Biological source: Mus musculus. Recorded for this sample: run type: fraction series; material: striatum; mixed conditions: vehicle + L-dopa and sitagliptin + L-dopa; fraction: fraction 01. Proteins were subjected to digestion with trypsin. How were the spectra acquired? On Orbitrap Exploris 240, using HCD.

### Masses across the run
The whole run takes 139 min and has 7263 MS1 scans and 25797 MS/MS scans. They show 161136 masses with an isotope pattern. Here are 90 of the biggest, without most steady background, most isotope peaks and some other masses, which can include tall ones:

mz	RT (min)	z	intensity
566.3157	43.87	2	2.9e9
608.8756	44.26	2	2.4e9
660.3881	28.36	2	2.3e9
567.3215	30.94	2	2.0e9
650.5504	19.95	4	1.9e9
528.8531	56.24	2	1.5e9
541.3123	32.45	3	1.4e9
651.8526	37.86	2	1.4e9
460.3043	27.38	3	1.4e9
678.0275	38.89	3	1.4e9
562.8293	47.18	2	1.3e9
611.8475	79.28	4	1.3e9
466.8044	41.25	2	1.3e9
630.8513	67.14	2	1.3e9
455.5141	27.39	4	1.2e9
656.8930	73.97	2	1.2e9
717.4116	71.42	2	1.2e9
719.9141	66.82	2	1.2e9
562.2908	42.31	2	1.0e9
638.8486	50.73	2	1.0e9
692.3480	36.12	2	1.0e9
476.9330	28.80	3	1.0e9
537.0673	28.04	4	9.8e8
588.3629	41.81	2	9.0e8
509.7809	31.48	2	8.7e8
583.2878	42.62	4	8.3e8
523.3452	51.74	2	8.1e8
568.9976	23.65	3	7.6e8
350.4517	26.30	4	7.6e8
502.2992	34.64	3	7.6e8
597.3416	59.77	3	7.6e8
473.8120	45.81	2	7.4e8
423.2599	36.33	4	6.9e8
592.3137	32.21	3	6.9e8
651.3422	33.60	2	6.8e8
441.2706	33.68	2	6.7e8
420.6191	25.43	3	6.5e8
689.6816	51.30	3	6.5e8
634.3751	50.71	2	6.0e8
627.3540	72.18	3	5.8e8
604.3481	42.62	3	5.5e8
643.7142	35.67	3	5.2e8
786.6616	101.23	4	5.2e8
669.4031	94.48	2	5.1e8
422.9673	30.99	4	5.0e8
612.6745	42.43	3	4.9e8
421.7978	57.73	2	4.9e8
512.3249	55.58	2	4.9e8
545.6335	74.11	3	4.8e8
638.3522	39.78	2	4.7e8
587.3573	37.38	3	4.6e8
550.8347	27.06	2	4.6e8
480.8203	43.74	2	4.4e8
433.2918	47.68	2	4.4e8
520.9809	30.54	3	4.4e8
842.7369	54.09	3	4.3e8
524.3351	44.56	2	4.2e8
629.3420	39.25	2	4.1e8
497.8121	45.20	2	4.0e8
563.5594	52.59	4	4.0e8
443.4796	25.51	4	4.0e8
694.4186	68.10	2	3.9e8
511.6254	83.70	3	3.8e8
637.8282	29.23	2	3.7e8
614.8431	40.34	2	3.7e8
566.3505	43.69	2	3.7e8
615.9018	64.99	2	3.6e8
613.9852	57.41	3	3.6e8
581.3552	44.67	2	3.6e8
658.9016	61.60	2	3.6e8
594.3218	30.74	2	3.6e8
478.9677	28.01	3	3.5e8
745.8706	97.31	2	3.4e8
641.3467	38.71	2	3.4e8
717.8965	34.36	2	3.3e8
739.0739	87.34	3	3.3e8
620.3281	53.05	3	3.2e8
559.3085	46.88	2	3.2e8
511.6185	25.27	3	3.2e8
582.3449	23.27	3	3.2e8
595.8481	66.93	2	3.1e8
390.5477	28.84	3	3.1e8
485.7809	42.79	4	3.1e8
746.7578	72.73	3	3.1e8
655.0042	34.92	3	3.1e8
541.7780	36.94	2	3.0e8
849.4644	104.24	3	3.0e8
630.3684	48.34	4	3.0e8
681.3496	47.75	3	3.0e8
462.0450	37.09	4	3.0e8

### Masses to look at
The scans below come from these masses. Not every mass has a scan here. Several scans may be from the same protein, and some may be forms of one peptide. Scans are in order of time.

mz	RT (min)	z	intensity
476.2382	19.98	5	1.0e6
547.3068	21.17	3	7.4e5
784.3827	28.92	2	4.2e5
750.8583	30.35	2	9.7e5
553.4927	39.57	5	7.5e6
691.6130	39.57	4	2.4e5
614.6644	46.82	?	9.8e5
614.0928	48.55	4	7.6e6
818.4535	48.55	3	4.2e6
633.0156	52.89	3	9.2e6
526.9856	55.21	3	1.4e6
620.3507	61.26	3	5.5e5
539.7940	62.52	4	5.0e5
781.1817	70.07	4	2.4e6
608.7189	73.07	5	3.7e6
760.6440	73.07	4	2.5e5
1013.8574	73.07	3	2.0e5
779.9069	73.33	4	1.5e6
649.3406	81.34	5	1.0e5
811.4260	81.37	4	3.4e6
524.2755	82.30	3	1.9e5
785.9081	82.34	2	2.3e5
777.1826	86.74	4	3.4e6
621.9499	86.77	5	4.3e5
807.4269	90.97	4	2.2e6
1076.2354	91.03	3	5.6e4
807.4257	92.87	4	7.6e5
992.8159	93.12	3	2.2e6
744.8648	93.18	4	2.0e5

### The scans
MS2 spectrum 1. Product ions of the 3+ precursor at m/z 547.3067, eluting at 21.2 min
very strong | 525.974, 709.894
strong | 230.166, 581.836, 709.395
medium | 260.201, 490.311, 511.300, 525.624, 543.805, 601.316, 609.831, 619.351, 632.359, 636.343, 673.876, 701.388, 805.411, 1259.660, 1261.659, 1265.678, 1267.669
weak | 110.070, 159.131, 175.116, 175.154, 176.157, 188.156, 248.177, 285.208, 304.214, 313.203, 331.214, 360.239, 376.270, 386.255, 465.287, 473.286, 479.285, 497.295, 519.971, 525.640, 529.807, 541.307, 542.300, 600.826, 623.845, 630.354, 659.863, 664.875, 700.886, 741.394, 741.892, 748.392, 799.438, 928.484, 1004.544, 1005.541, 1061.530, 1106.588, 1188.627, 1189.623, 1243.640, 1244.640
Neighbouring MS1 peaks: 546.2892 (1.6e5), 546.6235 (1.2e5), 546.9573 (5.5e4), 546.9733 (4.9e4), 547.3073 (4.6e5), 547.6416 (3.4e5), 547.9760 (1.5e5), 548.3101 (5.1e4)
Ion assignments: intact tag 230.17 | y1 376.27 | y2-NH3 473.29 | y2 490.31 | prec-CH4SO+++ 525.97 | prec-H2O+++ 541.31 | y6++ 581.84 | y3 619.35 | y7-NH3++ 623.85 | y7++ 632.36 | y4 748.39 | y5 805.41
Top hit: [+229.1629]-M[+15.9949]TK[+229.1629]GEENK[+229.1629]
Est. probability: 99%

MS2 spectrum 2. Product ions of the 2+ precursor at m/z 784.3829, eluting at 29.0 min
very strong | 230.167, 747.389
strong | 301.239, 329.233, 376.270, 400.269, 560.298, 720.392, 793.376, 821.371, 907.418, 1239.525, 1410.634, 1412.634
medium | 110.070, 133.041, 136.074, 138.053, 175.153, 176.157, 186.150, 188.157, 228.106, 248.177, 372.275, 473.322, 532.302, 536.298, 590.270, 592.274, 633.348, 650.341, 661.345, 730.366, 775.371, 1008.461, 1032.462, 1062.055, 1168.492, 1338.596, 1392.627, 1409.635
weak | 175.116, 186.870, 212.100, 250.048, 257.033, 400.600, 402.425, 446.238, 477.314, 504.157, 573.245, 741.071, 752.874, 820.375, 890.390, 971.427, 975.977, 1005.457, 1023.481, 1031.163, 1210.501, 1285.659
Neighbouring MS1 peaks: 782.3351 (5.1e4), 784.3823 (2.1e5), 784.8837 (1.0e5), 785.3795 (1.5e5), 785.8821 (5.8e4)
Ion assignments: imm. C(cam) 133.04 | int(PN) 212.10 | intact tag 230.17 | a1 301.24 | b1 329.23 | a2 372.28 | y1 376.27 | b2 400.27 | a3 532.30 | y2 536.30 | b3 560.30 | a4 633.35 | y3 650.34 | b4 661.35 | y4-NH3 730.37 | y4 747.39 | prec-H2O++ 775.37 | a5 793.38 | b5 821.37 | y5-NH3 890.39 | y5 907.42 | y6 1008.46 | b7 1032.46 | y7 1168.49 | y8 1239.53
Top hit: [+229.1629]-VAC[+57.0215]TC[+57.0215]PNC[+57.0215]K[+229.1629]
Est. probability: 99%

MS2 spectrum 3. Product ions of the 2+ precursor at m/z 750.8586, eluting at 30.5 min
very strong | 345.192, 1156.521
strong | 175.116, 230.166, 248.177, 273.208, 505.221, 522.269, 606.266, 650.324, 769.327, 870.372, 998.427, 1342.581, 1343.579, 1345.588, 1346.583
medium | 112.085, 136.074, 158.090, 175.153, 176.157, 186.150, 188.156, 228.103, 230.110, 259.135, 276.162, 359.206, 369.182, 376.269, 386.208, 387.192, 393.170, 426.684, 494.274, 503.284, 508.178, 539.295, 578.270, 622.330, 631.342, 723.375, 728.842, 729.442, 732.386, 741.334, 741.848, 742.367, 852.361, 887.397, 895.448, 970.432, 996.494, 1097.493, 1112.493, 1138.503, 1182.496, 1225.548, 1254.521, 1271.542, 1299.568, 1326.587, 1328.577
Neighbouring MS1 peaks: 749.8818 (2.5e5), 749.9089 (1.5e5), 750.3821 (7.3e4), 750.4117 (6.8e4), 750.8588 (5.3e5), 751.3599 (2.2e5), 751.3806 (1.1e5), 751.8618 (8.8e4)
Ion assignments: imm. R-NH3 112.09 | imm. Y 136.07 | y1-NH3 158.09 | y1 175.12 | int(TQ) 230.11 | intact tag 230.17 | y2-NH3 259.14 | y2 276.16 | b1 345.19 | y3-H2O 386.21 | y3-NH3 387.19 | int(YTQ) 393.17 | y4 503.28 | b2 505.22 | a3 578.27 | b3 606.27 | y5 631.34 | y6 732.39 | a4 741.33 | prec-H2O++ 741.85 | b4 769.33 | b5-H2O 852.36 | b5 870.37 | y7 895.45 | a6 970.43 | y8 996.49 | b6 998.43 | b7 1097.49 | y9-H2O 1138.50 | y9 1156.52 | b8 1225.55 | b9 1326.59
Top hit: [+229.1629]-N[+0.9840]C[+57.0215]TYTQVQTR
Est. probability: 99%

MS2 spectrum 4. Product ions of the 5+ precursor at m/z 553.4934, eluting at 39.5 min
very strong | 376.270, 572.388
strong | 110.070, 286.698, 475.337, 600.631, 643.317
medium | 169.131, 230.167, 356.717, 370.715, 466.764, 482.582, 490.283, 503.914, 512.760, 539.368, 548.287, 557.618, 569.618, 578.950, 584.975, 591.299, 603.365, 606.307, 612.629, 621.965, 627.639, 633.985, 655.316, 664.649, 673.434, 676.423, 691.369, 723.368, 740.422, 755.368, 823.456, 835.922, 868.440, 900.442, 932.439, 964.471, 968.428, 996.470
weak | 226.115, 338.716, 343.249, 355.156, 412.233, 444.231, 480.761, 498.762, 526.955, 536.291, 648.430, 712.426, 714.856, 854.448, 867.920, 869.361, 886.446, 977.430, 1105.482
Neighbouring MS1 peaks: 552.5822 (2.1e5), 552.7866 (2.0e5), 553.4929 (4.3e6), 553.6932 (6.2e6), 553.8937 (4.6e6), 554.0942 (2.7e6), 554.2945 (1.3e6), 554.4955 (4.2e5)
Ion assignments: imm. H 110.07 | int(PQ) 226.12 | intact tag 230.17 | y3++ 286.70 | b1 343.25 | int(PQE) 355.16 | b4++ 370.72 | y1 376.27 | b5++ 444.23 | y2 475.34 | b2 490.28 | b10+++ 503.91 | b6++ 512.76 | b3-CH4SO 539.37 | y3 572.39 | b12+++ 578.95 | b3 603.37 | b13+++ 621.97 | b14+++ 664.65 | y4 673.43 | b4-CH4SO 676.42 | a4 712.43 | b4 740.42 | b10++ 755.37 | b5-CH4SO 823.46 | b12++ 867.92 | b13++ 932.44 | b14++ 996.47
Top hit: [+229.1629]-LM[+15.9949]LHM[+15.9949]HVDRDPQEQVTPVK[+229.1629]
Est. probability: 99%

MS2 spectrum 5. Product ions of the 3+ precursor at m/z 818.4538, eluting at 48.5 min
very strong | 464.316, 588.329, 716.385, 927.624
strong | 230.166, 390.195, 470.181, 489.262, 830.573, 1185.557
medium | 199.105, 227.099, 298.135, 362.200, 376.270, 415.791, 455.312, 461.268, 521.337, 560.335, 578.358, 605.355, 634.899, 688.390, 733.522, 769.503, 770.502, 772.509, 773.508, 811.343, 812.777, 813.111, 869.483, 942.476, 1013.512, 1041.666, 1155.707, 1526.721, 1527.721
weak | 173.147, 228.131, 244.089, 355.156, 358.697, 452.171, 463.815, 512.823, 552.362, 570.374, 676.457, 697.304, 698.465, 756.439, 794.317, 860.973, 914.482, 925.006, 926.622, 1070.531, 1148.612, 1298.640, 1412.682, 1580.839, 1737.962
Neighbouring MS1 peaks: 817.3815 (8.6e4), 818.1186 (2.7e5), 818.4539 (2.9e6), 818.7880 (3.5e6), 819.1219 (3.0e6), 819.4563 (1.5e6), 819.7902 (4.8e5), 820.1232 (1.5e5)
Ion assignments: int(PE-CO) 199.11 | int(PE) 227.10 | int(VQ) 228.13 | intact tag 230.17 | int(AGD) 244.09 | int(PEA) 298.14 | int(QPE) 355.16 | a1 362.20 | y1 376.27 | b1 390.20 | y3++ 415.79 | int(PK[+229.1629]) 455.31 | a2 461.27 | y4++ 464.32 | int(PEAGD) 470.18 | b2 489.26 | y5-NH3++ 512.82 | y5++ 521.34 | int(PPK[+229.1629]) 552.36 | a3 560.34 | y6++ 578.36 | b3 588.33 | y7++ 634.90 | a4 688.39 | b4 716.39 | y2 733.52 | y10++ 756.44 | prec-NH3+++ 812.78 | prec-NH3+++ M+1 813.11 | y3 830.57 | y12-NH3++ 860.97 | y12++ 869.48 | a6 914.48 | y13-NH3++ 925.01 | y4 927.62 | b6 942.48 | b7 1013.51 | y5 1041.67 | b8 1070.53 | y6 1155.71 | b9 1185.56 | b10 1298.64 | b11 1412.68 | b12 1526.72 | b12 M+1 1527.72 | y12 1737.96
Top hit: [+229.1629]-C[+57.0215]VVQPEAGDLNNPPK[+229.1629]K[+229.1629]
Est. probability: 99%

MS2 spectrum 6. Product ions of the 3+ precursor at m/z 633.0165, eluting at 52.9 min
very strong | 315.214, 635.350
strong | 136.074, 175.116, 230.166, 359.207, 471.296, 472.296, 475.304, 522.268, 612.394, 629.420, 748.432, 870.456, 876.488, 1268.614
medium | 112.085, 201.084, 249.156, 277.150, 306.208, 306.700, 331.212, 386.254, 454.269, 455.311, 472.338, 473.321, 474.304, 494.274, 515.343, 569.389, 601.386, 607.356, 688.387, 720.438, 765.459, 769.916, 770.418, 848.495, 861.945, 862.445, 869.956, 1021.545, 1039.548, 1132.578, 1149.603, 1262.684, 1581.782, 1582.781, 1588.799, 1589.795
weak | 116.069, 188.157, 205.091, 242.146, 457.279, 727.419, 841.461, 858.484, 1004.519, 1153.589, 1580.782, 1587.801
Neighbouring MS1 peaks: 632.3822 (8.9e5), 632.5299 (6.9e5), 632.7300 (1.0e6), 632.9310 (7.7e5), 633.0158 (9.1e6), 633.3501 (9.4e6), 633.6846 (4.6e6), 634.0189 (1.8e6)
Ion assignments: imm. R-NH3 112.09 | imm. Y 136.07 | y1 175.12 | intact tag 230.17 | int(LQ) 242.15 | int(YL-CO) 249.16 | int(YL) 277.15 | y3-NH3++ 306.70 | y3++ 315.21 | a1 331.21 | b1 359.21 | int(PK[+229.1629]) 455.31 | a2 494.27 | y2-NH3 515.34 | b2 522.27 | a3 607.36 | y3-NH3 612.39 | y3 629.42 | b3 635.35 | y9++ 688.39 | a4 720.44 | y4-NH3 727.42 | b4 748.43 | y10++ 769.92 | y10++ M+1 770.42 | y5-NH3 841.46 | a5 848.50 | y5 858.48 | b5 876.49 | y6-NH3 1004.52 | y6 1021.55 | b6 1039.55 | y7-NH3 1132.58 | y7 1149.60 | b7 1153.59 | y8 1262.68 | b8 1268.61
Top hit: [+229.1629]-EYLLQYNDPK[+229.1629]R
Est. probability: 99%

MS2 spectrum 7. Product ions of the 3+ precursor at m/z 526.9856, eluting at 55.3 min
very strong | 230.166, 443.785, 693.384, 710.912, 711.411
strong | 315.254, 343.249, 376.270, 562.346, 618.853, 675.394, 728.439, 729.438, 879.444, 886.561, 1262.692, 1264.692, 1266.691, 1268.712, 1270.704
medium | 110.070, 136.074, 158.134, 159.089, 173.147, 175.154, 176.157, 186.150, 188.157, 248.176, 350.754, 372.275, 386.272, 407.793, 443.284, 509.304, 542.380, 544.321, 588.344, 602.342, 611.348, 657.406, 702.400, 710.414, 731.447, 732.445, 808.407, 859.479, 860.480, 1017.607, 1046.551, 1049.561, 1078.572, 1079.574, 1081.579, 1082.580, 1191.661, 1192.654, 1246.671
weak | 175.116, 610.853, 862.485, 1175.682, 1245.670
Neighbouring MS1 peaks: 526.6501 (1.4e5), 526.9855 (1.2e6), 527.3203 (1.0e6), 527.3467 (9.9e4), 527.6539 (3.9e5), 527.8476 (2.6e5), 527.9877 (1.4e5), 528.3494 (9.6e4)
Ion assignments: imm. W 159.09 | intact tag 230.17 | a1 315.25 | b1 343.25 | b2++ 350.75 | y1 376.27 | b3++ 386.27 | b4++ 443.79 | b5++ 509.30 | int(K[+229.1629]AD) 544.32 | y2 562.35 | b6++ 602.34 | y6++ 618.85 | y3 693.38 | y4 808.41 | y5 879.44 | b4 886.56 | b5 1017.61
Top hit: [+229.1629]-IK[+229.1629]ADMWK[+229.1629]
Est. probability: 99%

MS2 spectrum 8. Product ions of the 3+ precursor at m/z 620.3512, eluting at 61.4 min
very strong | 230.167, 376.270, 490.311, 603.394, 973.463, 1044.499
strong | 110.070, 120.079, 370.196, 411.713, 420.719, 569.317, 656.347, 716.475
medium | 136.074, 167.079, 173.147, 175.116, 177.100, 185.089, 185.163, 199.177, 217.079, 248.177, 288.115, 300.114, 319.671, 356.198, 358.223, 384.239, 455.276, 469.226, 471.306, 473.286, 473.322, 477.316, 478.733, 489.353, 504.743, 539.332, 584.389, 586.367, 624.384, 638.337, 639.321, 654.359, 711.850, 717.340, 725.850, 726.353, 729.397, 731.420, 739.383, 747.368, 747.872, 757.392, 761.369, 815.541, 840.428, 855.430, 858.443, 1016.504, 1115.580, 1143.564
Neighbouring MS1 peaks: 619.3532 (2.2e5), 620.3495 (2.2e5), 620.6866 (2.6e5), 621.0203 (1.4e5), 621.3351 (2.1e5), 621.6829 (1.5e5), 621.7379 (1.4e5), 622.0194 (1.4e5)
Ion assignments: int(TD) 217.08 | intact tag 230.17 | int(TDA) 288.12 | y1 376.27 | b2 384.24 | b3 455.28 | y2-NH3 473.29 | y2 490.31 | b4 569.32 | y3-NH3 586.37 | y3 603.39 | b5-H2O 638.34 | b5-NH3 639.32 | b5 656.35 | y4 716.48 | y12-H2O++ 729.40 | b6-H2O 739.38 | b6 757.39 | y5 815.54 | b7-H2O 840.43 | b7 858.44 | b8 973.46 | a9 1016.50 | b9 1044.50 | a10 1115.58 | b10 1143.56
Top hit: [+229.1629]-PGANSTTDAVLLNK[+229.1629]
Est. probability: 99%

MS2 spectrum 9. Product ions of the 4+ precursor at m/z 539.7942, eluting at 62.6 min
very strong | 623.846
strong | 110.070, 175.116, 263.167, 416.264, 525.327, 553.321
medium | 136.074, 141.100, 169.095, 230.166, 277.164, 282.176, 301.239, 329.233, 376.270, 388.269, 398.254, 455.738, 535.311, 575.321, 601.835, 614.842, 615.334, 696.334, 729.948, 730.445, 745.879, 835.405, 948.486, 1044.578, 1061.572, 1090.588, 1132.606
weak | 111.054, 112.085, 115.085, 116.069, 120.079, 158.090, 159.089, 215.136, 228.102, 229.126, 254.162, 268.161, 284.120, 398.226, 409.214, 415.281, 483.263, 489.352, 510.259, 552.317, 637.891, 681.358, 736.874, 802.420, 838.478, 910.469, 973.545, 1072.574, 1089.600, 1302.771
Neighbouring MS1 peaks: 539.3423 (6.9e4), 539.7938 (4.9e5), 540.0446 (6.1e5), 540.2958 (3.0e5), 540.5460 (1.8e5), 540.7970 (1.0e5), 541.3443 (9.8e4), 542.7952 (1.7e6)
Ion assignments: imm. H 110.07 | imm. R-NH3 112.09 | imm. Y 136.07 | int(PA-CO) 141.10 | y1-NH3 158.09 | imm. W 159.09 | int(PA) 169.10 | y1 175.12 | y2-NH3 229.13 | intact tag 230.17 | b3-H2O++ 268.16 | b3++ 277.16 | int(PAL) 282.18 | int(DPA) 284.12 | a1 301.24 | b1 329.23 | a2 388.27 | b5++ 398.23 | b2-H2O 398.25 | y3 409.21 | b2 416.26 | b6++ 455.74 | y7++ 483.26 | y4 510.26 | a3 525.33 | b3-H2O 535.31 | b3 553.32 | y9++ 575.32 | y10-H2O++ 614.84 | y10-NH3++ 615.33 | y10++ 623.85 | y11++ 681.36 | y5 696.33 | y12-H2O++ 736.87 | y12++ 745.88 | y13++ 802.42 | y6-NH3 835.41 | b6 910.47 | y7-NH3 948.49 | y8-NH3 1061.57 | y9-NH3 1132.61
Top hit: [+229.1629]-VSHIEDPALIRWTYAR
Est. probability: 99%

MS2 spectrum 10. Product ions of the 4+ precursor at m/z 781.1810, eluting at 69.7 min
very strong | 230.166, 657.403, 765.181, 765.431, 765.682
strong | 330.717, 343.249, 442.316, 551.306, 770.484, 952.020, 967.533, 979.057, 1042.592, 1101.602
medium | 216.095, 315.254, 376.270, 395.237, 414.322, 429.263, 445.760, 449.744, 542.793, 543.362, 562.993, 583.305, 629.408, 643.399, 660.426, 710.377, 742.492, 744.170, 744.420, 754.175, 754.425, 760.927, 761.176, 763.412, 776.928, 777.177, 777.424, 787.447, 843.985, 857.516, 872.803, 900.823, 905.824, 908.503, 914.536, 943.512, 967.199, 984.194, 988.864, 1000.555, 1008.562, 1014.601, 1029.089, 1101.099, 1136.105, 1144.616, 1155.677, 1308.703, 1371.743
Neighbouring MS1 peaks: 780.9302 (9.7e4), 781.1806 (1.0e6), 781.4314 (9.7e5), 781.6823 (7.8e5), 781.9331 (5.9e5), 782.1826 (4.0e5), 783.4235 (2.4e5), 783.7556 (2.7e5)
Ion assignments: intact tag 230.17 | a1 315.25 | y3++ 330.72 | b1 343.25 | y1 376.27 | y4++ 395.24 | a2 414.32 | b2 442.32 | y5++ 445.76 | b3 543.36 | y7-CH4SO++ 551.31 | y7++ 583.31 | a4 629.41 | y3-NH3 643.40 | b4 657.40 | y3 660.43 | a5 742.49 | prec-CH4SO++++ 765.18 | prec-CH4SO++++ M+1 765.43 | prec-CH4SO++++ M+2 765.68 | b5 770.48 | prec-NH3++++ 776.93 | prec-NH3++++ M+1 777.18 | prec-NH3++++ M+2 777.42 | b6 857.52 | b7 914.54 | b14++ 979.06 | a8 1014.60 | b8 1042.59 | y7-CH4SO 1101.60 | b9 1155.68 | b11 1371.74
Top hit: [+229.1629]-LVTNLSGQLSELK[+229.1629]DQM[+15.9949]TEQRK[+229.1629]
Est. probability: 99%

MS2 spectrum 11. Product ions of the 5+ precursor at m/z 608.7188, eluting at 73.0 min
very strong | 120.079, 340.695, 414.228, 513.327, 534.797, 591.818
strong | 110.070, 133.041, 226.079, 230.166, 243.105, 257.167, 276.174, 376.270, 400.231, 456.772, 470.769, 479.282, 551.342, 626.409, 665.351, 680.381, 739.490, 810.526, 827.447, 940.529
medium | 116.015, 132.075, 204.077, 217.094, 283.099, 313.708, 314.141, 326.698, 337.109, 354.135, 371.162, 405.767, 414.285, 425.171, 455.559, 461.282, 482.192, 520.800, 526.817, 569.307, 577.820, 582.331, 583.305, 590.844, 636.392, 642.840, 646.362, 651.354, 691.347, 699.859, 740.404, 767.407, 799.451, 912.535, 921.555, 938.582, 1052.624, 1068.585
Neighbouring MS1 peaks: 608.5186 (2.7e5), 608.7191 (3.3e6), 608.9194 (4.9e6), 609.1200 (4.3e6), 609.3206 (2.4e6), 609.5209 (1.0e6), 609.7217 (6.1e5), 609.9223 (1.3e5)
Ion assignments: imm. H 110.07 | imm. F 120.08 | imm. C(cam) 133.04 | intact tag 230.17 | int(QN) 243.11 | y2++ 257.17 | b3++ 276.17 | y3++ 313.71 | int(NQA) 314.14 | b4++ 340.70 | int(NQQ) 371.16 | y1 376.27 | y5++ 405.77 | b5++ 414.23 | b2 414.29 | y6-NH3++ 461.28 | b6++ 470.77 | y2 513.33 | y7++ 526.82 | b7++ 534.80 | b3 551.34 | y8-NH3++ 582.33 | b8-NH3++ 583.31 | y8++ 590.84 | b8++ 591.82 | y3 626.41 | y9-NH3++ 646.36 | b9++ 665.35 | b4 680.38 | y4 739.49 | y11++ 740.40 | y12-NH3++ 767.41 | a5 799.45 | y5 810.53 | b5 827.45 | a6 912.54 | y6-NH3 921.56 | y6 938.58 | b6 940.53 | y7 1052.62 | b7 1068.59
Top hit: [+229.1629]-LAHEFLQNFC[+57.0215]AGNQQNQALLHK[+229.1629]
Est. probability: 99%

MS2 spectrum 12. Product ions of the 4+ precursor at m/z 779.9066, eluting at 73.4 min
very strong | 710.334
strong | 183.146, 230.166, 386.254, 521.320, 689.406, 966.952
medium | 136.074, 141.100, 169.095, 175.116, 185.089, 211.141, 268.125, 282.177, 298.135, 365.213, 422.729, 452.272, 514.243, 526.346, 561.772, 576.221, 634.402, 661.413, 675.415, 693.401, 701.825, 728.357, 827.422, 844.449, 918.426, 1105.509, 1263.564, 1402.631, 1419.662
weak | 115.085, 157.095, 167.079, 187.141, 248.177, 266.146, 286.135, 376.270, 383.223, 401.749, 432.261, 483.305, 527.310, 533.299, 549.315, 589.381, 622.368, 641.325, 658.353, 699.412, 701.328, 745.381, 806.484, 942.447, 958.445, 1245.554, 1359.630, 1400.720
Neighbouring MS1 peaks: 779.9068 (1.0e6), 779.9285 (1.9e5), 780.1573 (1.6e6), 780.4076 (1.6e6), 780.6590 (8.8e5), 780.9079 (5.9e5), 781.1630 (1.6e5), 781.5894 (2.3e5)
Ion assignments: imm. Y 136.07 | int(PA-CO) 141.10 | int(PS-CO) 157.10 | int(PS-H2O) 167.08 | int(PA) 169.10 | y1 175.12 | int(PL-CO) 183.15 | int(PS) 185.09 | int(PL) 211.14 | intact tag 230.17 | int(PAP) 266.15 | int(PST-H2O) 268.13 | int(APL) 282.18 | int(PST) 286.14 | int(PAE) 298.14 | int(PLAT) 383.22 | y7++ 422.73 | y3 432.26 | int(PSTLD) 514.24 | b2 521.32 | int(K[+229.1629]PA) 526.35 | b8-H2O++ 527.31 | y9++ 561.77 | int(PAEYD) 576.22 | y5-NH3 641.33 | y5 658.35 | a4 661.41 | b4 689.41 | y12-H2O++ 701.33 | y12-NH3++ 701.83 | y12++ 710.33 | y6-NH3 728.36 | y6 745.38 | y7-NH3 827.42 | y7 844.45 | y16++ 918.43 | y8-NH3 942.45 | y17-NH3++ 958.45 | y17++ 966.95 | y9-NH3 1105.51 | y12-NH3 1402.63 | y12 1419.66
Top hit: YK[+229.1629]PAPLATLPSTLDPAEYDVSPETRR
Est. probability: 90%

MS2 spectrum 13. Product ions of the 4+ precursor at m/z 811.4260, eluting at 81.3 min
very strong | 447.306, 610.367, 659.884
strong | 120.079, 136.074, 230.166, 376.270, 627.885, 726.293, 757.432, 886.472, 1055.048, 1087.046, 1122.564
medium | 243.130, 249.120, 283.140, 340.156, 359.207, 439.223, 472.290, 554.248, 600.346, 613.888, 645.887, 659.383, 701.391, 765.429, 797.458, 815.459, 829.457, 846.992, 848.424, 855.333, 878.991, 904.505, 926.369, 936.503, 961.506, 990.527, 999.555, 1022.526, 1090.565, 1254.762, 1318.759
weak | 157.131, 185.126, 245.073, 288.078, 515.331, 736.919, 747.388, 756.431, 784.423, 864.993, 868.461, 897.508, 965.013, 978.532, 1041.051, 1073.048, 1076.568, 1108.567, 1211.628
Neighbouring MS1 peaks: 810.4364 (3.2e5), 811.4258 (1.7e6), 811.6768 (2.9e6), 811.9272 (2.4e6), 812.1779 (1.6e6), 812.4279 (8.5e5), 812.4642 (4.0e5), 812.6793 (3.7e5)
Ion assignments: imm. F 120.08 | imm. Y 136.07 | int(AL-CO) 157.13 | int(AL) 185.13 | intact tag 230.17 | int(LE) 243.13 | int(DE) 245.07 | int(DGD) 288.08 | int(PGGQ) 340.16 | b1 359.21 | y1 376.27 | int(PGGQV) 439.22 | y2 447.31 | b2 472.29 | int(PGGQVD) 554.25 | b3 600.35 | y3 610.37 | b7++ 659.88 | b4 701.39 | b9++ 736.92 | b10-H2O++ 756.43 | y4 757.43 | b10++ 765.43 | b5-CH4SO 784.42 | b11++ 829.46 | b5 848.42 | y5-H2O 868.46 | b12++ 878.99 | y5 886.47 | b6-CH4SO 897.51 | b13++ 936.50 | b6 961.51 | b14++ 965.01 | y6 999.56 | b15++ 1022.53 | b16++ 1087.05 | b17++ 1122.56 | b7-CH4SO 1254.76 | b7 1318.76
Top hit: [+229.1629]-ELQTM[+15.9949]LK[+229.1629]PGGQVDGDEALEFYAK[+229.1629]
Est. probability: 99%

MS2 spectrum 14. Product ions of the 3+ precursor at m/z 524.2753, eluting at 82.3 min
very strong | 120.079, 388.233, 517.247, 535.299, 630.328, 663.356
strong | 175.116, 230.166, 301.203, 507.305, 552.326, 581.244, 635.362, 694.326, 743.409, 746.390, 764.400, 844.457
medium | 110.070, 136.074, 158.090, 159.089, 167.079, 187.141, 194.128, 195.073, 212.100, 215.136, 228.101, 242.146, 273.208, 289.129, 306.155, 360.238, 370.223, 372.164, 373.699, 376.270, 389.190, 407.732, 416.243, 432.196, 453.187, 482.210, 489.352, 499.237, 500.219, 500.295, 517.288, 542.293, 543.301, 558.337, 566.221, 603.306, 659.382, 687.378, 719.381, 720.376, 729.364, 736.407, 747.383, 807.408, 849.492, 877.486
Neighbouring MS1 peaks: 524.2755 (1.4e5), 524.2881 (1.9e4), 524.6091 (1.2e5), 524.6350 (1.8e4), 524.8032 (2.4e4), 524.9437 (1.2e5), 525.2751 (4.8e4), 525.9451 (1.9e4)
Ion assignments: imm. F 120.08 | y1-NH3 158.09 | y1 175.12 | int(TL-CO) 187.14 | int(TL) 215.14 | intact tag 230.17 | int(IQ) 242.15 | a1 273.21 | y2-NH3 289.13 | b1 301.20 | y2 306.16 | a2 360.24 | b2-H2O 370.22 | b2 388.23 | y3-CH4SO 389.19 | y3 453.19 | a3 507.31 | y4-CH4SO 517.25 | b3-H2O 517.29 | b3 535.30 | y4 581.24 | y5-CH4SO 630.33 | a4 635.36 | b4 663.36 | y5 694.33 | a5 736.41 | y6-CH4SO 743.41 | b5-H2O 746.39 | b5 764.40 | y6 807.41 | y7-CH4SO 844.46 | a6 849.49 | b6 877.49
Top hit: [+229.1629]-ASFQTLIQM[+15.9949]MR
Est. probability: 98%

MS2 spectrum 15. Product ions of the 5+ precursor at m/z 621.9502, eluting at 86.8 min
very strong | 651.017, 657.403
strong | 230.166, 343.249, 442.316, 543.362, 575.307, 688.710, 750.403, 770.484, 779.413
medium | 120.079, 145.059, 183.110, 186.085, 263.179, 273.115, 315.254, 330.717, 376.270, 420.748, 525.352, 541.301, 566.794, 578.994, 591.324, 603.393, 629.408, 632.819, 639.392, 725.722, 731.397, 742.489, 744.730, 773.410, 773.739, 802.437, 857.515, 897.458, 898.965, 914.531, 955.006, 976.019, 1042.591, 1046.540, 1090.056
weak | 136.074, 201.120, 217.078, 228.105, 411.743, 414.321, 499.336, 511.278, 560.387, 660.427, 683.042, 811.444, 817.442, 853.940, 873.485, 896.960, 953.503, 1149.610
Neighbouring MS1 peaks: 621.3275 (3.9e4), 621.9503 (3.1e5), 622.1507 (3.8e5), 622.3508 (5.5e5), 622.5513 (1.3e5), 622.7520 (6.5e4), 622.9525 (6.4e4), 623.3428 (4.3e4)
Compared with scan 10, the neutral mass is about 15.98 Da lighter. Shared peaks include that scan's b4, b5, b6, b7, b8, y1, y3 and y3++. Shifted by that mass, divided by the ion's charge: scan 10's y7++ to 575.31.
Ion assignments: int(SG) 145.06 | int(VT-H2O) 183.11 | int(GQ) 186.09 | int(VT) 201.12 | int(SE) 217.08 | intact tag 230.17 | int(SGQ) 273.12 | a1 315.25 | y3++ 330.72 | b1 343.25 | y1 376.27 | a2 414.32 | b2 442.32 | y6++ 511.28 | b3-H2O 525.35 | y9+++ 541.30 | b3 543.36 | y7-NH3++ 566.79 | y7++ 575.31 | y10+++ 578.99 | a4 629.41 | y8++ 632.82 | b4-H2O 639.39 | y12+++ 651.02 | b4 657.40 | y3 660.43 | y13+++ 688.71 | y14+++ 731.40 | a5 742.49 | y15+++ 750.40 | b5 770.48 | y16+++ 779.41 | y9-H2O++ 802.44 | y9++ 811.44 | b6 857.52 | y5-NH3 873.49 | b7 914.53 | y12++ 976.02 | b8 1042.59 | y7 1149.61
Top hit: [+229.1629]-LVTNLSGQLSELK[+229.1629]DQMTEQRK[+229.1629]
Est. probability: 99%

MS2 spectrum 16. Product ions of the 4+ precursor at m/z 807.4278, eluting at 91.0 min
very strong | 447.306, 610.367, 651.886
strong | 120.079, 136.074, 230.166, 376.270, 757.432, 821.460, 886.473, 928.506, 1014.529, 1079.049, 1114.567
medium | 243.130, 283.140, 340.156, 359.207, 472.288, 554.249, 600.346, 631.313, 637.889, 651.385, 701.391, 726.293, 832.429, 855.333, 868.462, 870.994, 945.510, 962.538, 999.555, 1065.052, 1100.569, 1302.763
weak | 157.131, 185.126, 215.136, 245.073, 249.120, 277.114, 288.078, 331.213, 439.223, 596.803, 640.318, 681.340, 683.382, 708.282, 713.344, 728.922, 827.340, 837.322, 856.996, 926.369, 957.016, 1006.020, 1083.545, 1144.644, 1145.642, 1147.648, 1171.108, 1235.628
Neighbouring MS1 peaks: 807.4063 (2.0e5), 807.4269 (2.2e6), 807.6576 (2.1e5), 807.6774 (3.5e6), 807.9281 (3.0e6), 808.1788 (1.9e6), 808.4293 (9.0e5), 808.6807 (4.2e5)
Compared with scan 13, this peptide measures about 15.99 Da lighter. The peaks in common include scan 13's b3, b4, y1, y2, y3, y4, y5 and y6. Shifted by that mass, divided by the ion's charge: that scan's b5 to 832.43, b6 to 945.51, b7 to 1302.76, b7++ to 651.89, b9++ to 728.92.
Ion assignments: imm. F 120.08 | imm. Y 136.07 | int(AL-CO) 157.13 | int(AL) 185.13 | int(LE-CO) 215.14 | intact tag 230.17 | int(LE) 243.13 | int(DE) 245.07 | int(EF-CO) 249.12 | int(EF) 277.11 | int(DGD) 288.08 | a1 331.21 | int(PGGQ) 340.16 | b1 359.21 | y1 376.27 | int(PGGQV) 439.22 | y2 447.31 | b2 472.29 | int(PGGQVD) 554.25 | b3 600.35 | y3 610.37 | b7++ 651.89 | b4-H2O 683.38 | b4 701.39 | b9++ 728.92 | y4 757.43 | b11++ 821.46 | b5 832.43 | y5-H2O 868.46 | b12++ 870.99 | y5 886.47 | b13++ 928.51 | b6 945.51 | b14++ 957.02 | y6 999.56 | b15-NH3++ 1006.02 | b15++ 1014.53 | b16++ 1079.05 | b17++ 1114.57 | b18++ 1171.11 | b19++ 1235.63 | b7 1302.76
Top hit: [+229.1629]-ELQTMLK[+229.1629]PGGQVDGDEALEFYAK[+229.1629]
Est. probability: 99%

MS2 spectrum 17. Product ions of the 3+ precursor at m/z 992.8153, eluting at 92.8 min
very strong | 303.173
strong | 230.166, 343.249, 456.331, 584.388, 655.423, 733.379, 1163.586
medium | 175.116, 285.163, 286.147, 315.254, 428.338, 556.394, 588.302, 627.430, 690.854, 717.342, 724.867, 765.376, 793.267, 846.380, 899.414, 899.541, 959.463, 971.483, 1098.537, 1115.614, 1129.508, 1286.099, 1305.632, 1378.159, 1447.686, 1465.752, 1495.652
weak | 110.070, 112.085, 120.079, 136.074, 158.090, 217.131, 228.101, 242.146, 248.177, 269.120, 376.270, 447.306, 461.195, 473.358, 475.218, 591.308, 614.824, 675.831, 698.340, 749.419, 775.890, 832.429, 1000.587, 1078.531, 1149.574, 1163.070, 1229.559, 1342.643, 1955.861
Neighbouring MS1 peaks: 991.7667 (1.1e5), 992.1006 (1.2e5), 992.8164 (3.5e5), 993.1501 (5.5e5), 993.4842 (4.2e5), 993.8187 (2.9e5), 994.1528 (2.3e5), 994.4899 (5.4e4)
Ion assignments: imm. R-NH3 112.09 | imm. F 120.08 | y1-NH3 158.09 | y1 175.12 | intact tag 230.17 | int(LQ) 242.15 | y2-H2O 285.16 | y2-NH3 286.15 | y2 303.17 | a1 315.25 | b1 343.25 | a2 428.34 | b2 456.33 | int(PFTD) 461.20 | y4 475.22 | a3 556.39 | b3 584.39 | y5 588.30 | y10++ 614.82 | a4 627.43 | b4 655.42 | y6 717.34 | y13-CH4SO++ 733.38 | y13++ 765.38 | y7 846.38 | b6 899.54 | y8 959.46 | prec-CH4SO+++ 971.48 | b7 1000.59 | y9-NH3 1098.54 | b8 1115.61 | b11 1447.69 | y13-CH4SO 1465.75
Top hit: [+229.1629]-LLQAPFTDC[+57.0215]GDGPM[+15.9949]LRLEELGDQR
Est. probability: 99%

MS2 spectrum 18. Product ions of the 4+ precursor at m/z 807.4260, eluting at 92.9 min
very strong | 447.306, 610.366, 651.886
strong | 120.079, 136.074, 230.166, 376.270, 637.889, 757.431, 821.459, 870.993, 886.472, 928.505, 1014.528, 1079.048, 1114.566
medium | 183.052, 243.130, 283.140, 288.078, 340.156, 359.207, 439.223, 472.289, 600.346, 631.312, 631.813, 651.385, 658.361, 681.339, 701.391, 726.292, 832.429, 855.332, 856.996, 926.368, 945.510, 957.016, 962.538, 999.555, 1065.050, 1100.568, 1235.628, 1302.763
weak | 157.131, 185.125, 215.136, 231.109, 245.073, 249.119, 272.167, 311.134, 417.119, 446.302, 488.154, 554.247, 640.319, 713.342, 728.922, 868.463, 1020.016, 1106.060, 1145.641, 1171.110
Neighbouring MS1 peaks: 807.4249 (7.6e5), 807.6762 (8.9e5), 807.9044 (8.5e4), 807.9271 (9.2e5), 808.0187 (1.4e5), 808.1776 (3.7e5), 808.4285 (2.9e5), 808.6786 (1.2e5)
Same precursor as scan 16, but 2 min later. Shared peaks include that scan's b18++, b19++, y1, y2, y3, y4, y5 and y6.
Ion assignments: imm. F 120.08 | imm. Y 136.07 | int(AL-CO) 157.13 | int(AL) 185.13 | int(LE-CO) 215.14 | intact tag 230.17 | int(LE) 243.13 | int(DE) 245.07 | int(FY-CO) 283.14 | int(DGD) 288.08 | int(FY) 311.13 | int(PGGQ) 340.16 | b1 359.21 | y1 376.27 | int(DGDE) 417.12 | int(PGGQV) 439.22 | y2 447.31 | b2 472.29 | int(PGGQVD) 554.25 | b3 600.35 | y3 610.37 | b7++ 651.89 | b4 701.39 | b9++ 728.92 | y4 757.43 | b11++ 821.46 | b5 832.43 | y5-H2O 868.46 | b12++ 870.99 | y5 886.47 | b13++ 928.51 | b6 945.51 | b14++ 957.02 | y6 999.56 | b15++ 1014.53 | b16++ 1079.05 | b17-NH3++ 1106.06 | b17++ 1114.57 | b18++ 1171.11 | b19++ 1235.63 | b7 1302.76
Top hit: [+229.1629]-ELQTMLK[+229.1629]PGGQVDGDEALEFYAK[+229.1629]
Est. probability: 99%

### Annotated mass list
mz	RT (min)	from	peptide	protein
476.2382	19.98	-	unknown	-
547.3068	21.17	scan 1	[+229.1629]-M[+15.9949]TK[+229.1629]GEENK[+229.1629]	Itpr1
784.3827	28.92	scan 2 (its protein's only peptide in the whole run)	[+229.1629]-VAC[+57.0215]TC[+57.0215]PNC[+57.0215]K[+229.1629]	Sp3 (rests on one peptide)
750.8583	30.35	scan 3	[+229.1629]-N[+0.9840]C[+57.0215]TYTQVQTR	Tcea1 (or a close relative)
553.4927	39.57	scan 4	[+229.1629]-LM[+15.9949]LHM[+15.9949]HVDRDPQEQVTPVK[+229.1629]	Itpr1
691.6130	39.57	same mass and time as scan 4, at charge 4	[+229.1629]-LM[+15.9949]LHM[+15.9949]HVDRDPQEQVTPVK[+229.1629]	Itpr1
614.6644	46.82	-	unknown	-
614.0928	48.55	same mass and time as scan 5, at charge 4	[+229.1629]-C[+57.0215]VVQPEAGDLNNPPK[+229.1629]K[+229.1629]	Itpr1
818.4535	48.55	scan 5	[+229.1629]-C[+57.0215]VVQPEAGDLNNPPK[+229.1629]K[+229.1629]	Itpr1
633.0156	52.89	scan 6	[+229.1629]-EYLLQYNDPK[+229.1629]R	Ndufb4
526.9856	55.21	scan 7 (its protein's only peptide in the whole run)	[+229.1629]-IK[+229.1629]ADMWK[+229.1629]	Letmd1 (rests on one peptide)
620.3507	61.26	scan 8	[+229.1629]-PGANSTTDAVLLNK[+229.1629]	Itpr1
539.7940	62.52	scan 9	[+229.1629]-VSHIEDPALIRWTYAR	Ndufb4
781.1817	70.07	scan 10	[+229.1629]-LVTNLSGQLSELK[+229.1629]DQM[+15.9949]TEQRK[+229.1629]	Itpr1
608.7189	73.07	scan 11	[+229.1629]-LAHEFLQNFC[+57.0215]AGNQQNQALLHK[+229.1629]	Itpr1
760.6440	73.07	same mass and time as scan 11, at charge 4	[+229.1629]-LAHEFLQNFC[+57.0215]AGNQQNQALLHK[+229.1629]	Itpr1
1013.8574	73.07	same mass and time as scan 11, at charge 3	[+229.1629]-LAHEFLQNFC[+57.0215]AGNQQNQALLHK[+229.1629]	Itpr1
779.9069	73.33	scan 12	YK[+229.1629]PAPLATLPSTLDPAEYDVSPETRR	Ndufb4
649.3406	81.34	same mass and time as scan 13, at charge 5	[+229.1629]-ELQTM[+15.9949]LK[+229.1629]PGGQVDGDEALEFYAK[+229.1629]	Itpr1
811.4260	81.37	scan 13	[+229.1629]-ELQTM[+15.9949]LK[+229.1629]PGGQVDGDEALEFYAK[+229.1629]	Itpr1
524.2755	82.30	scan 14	[+229.1629]-ASFQTLIQM[+15.9949]MR	Itpr1
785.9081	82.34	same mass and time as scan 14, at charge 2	[+229.1629]-ASFQTLIQM[+15.9949]MR	Itpr1
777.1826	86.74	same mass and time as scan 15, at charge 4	[+229.1629]-LVTNLSGQLSELK[+229.1629]DQMTEQRK[+229.1629]	Itpr1
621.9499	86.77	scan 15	[+229.1629]-LVTNLSGQLSELK[+229.1629]DQMTEQRK[+229.1629]	Itpr1
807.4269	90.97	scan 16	[+229.1629]-ELQTMLK[+229.1629]PGGQVDGDEALEFYAK[+229.1629]	Itpr1
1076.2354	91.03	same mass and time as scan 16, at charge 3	[+229.1629]-ELQTMLK[+229.1629]PGGQVDGDEALEFYAK[+229.1629]	Itpr1
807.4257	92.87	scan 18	[+229.1629]-ELQTMLK[+229.1629]PGGQVDGDEALEFYAK[+229.1629]	Itpr1
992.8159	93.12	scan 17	[+229.1629]-LLQAPFTDC[+57.0215]GDGPM[+15.9949]LRLEELGDQR	Itpr1
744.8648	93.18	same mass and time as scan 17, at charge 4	[+229.1629]-LLQAPFTDC[+57.0215]GDGPM[+15.9949]LRLEELGDQR	Itpr1

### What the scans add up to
- Scans 1, 4, 5, 8, 10, 11, 13, 14, 15, 16, 17 and 18: 9 peptides of Inositol 1,4,5-trisphosphate-gated calcium channel ITPR1 (Itpr1, P11881). These scans cover residues 37-52, 78-91, 522-545, 784-802, 909-916, 1236-1257, 1349-1359, 2168-2190 and 2707-2727 of its 2749 residues.
- Scans 6, 9 and 12: 3 peptides of NADH dehydrogenase [ubiquinone] 1 beta subcomplex subunit 4 (Ndufb4, Q9CQC7). These scans cover residues 6-31 and 46-72 of its 129 residues.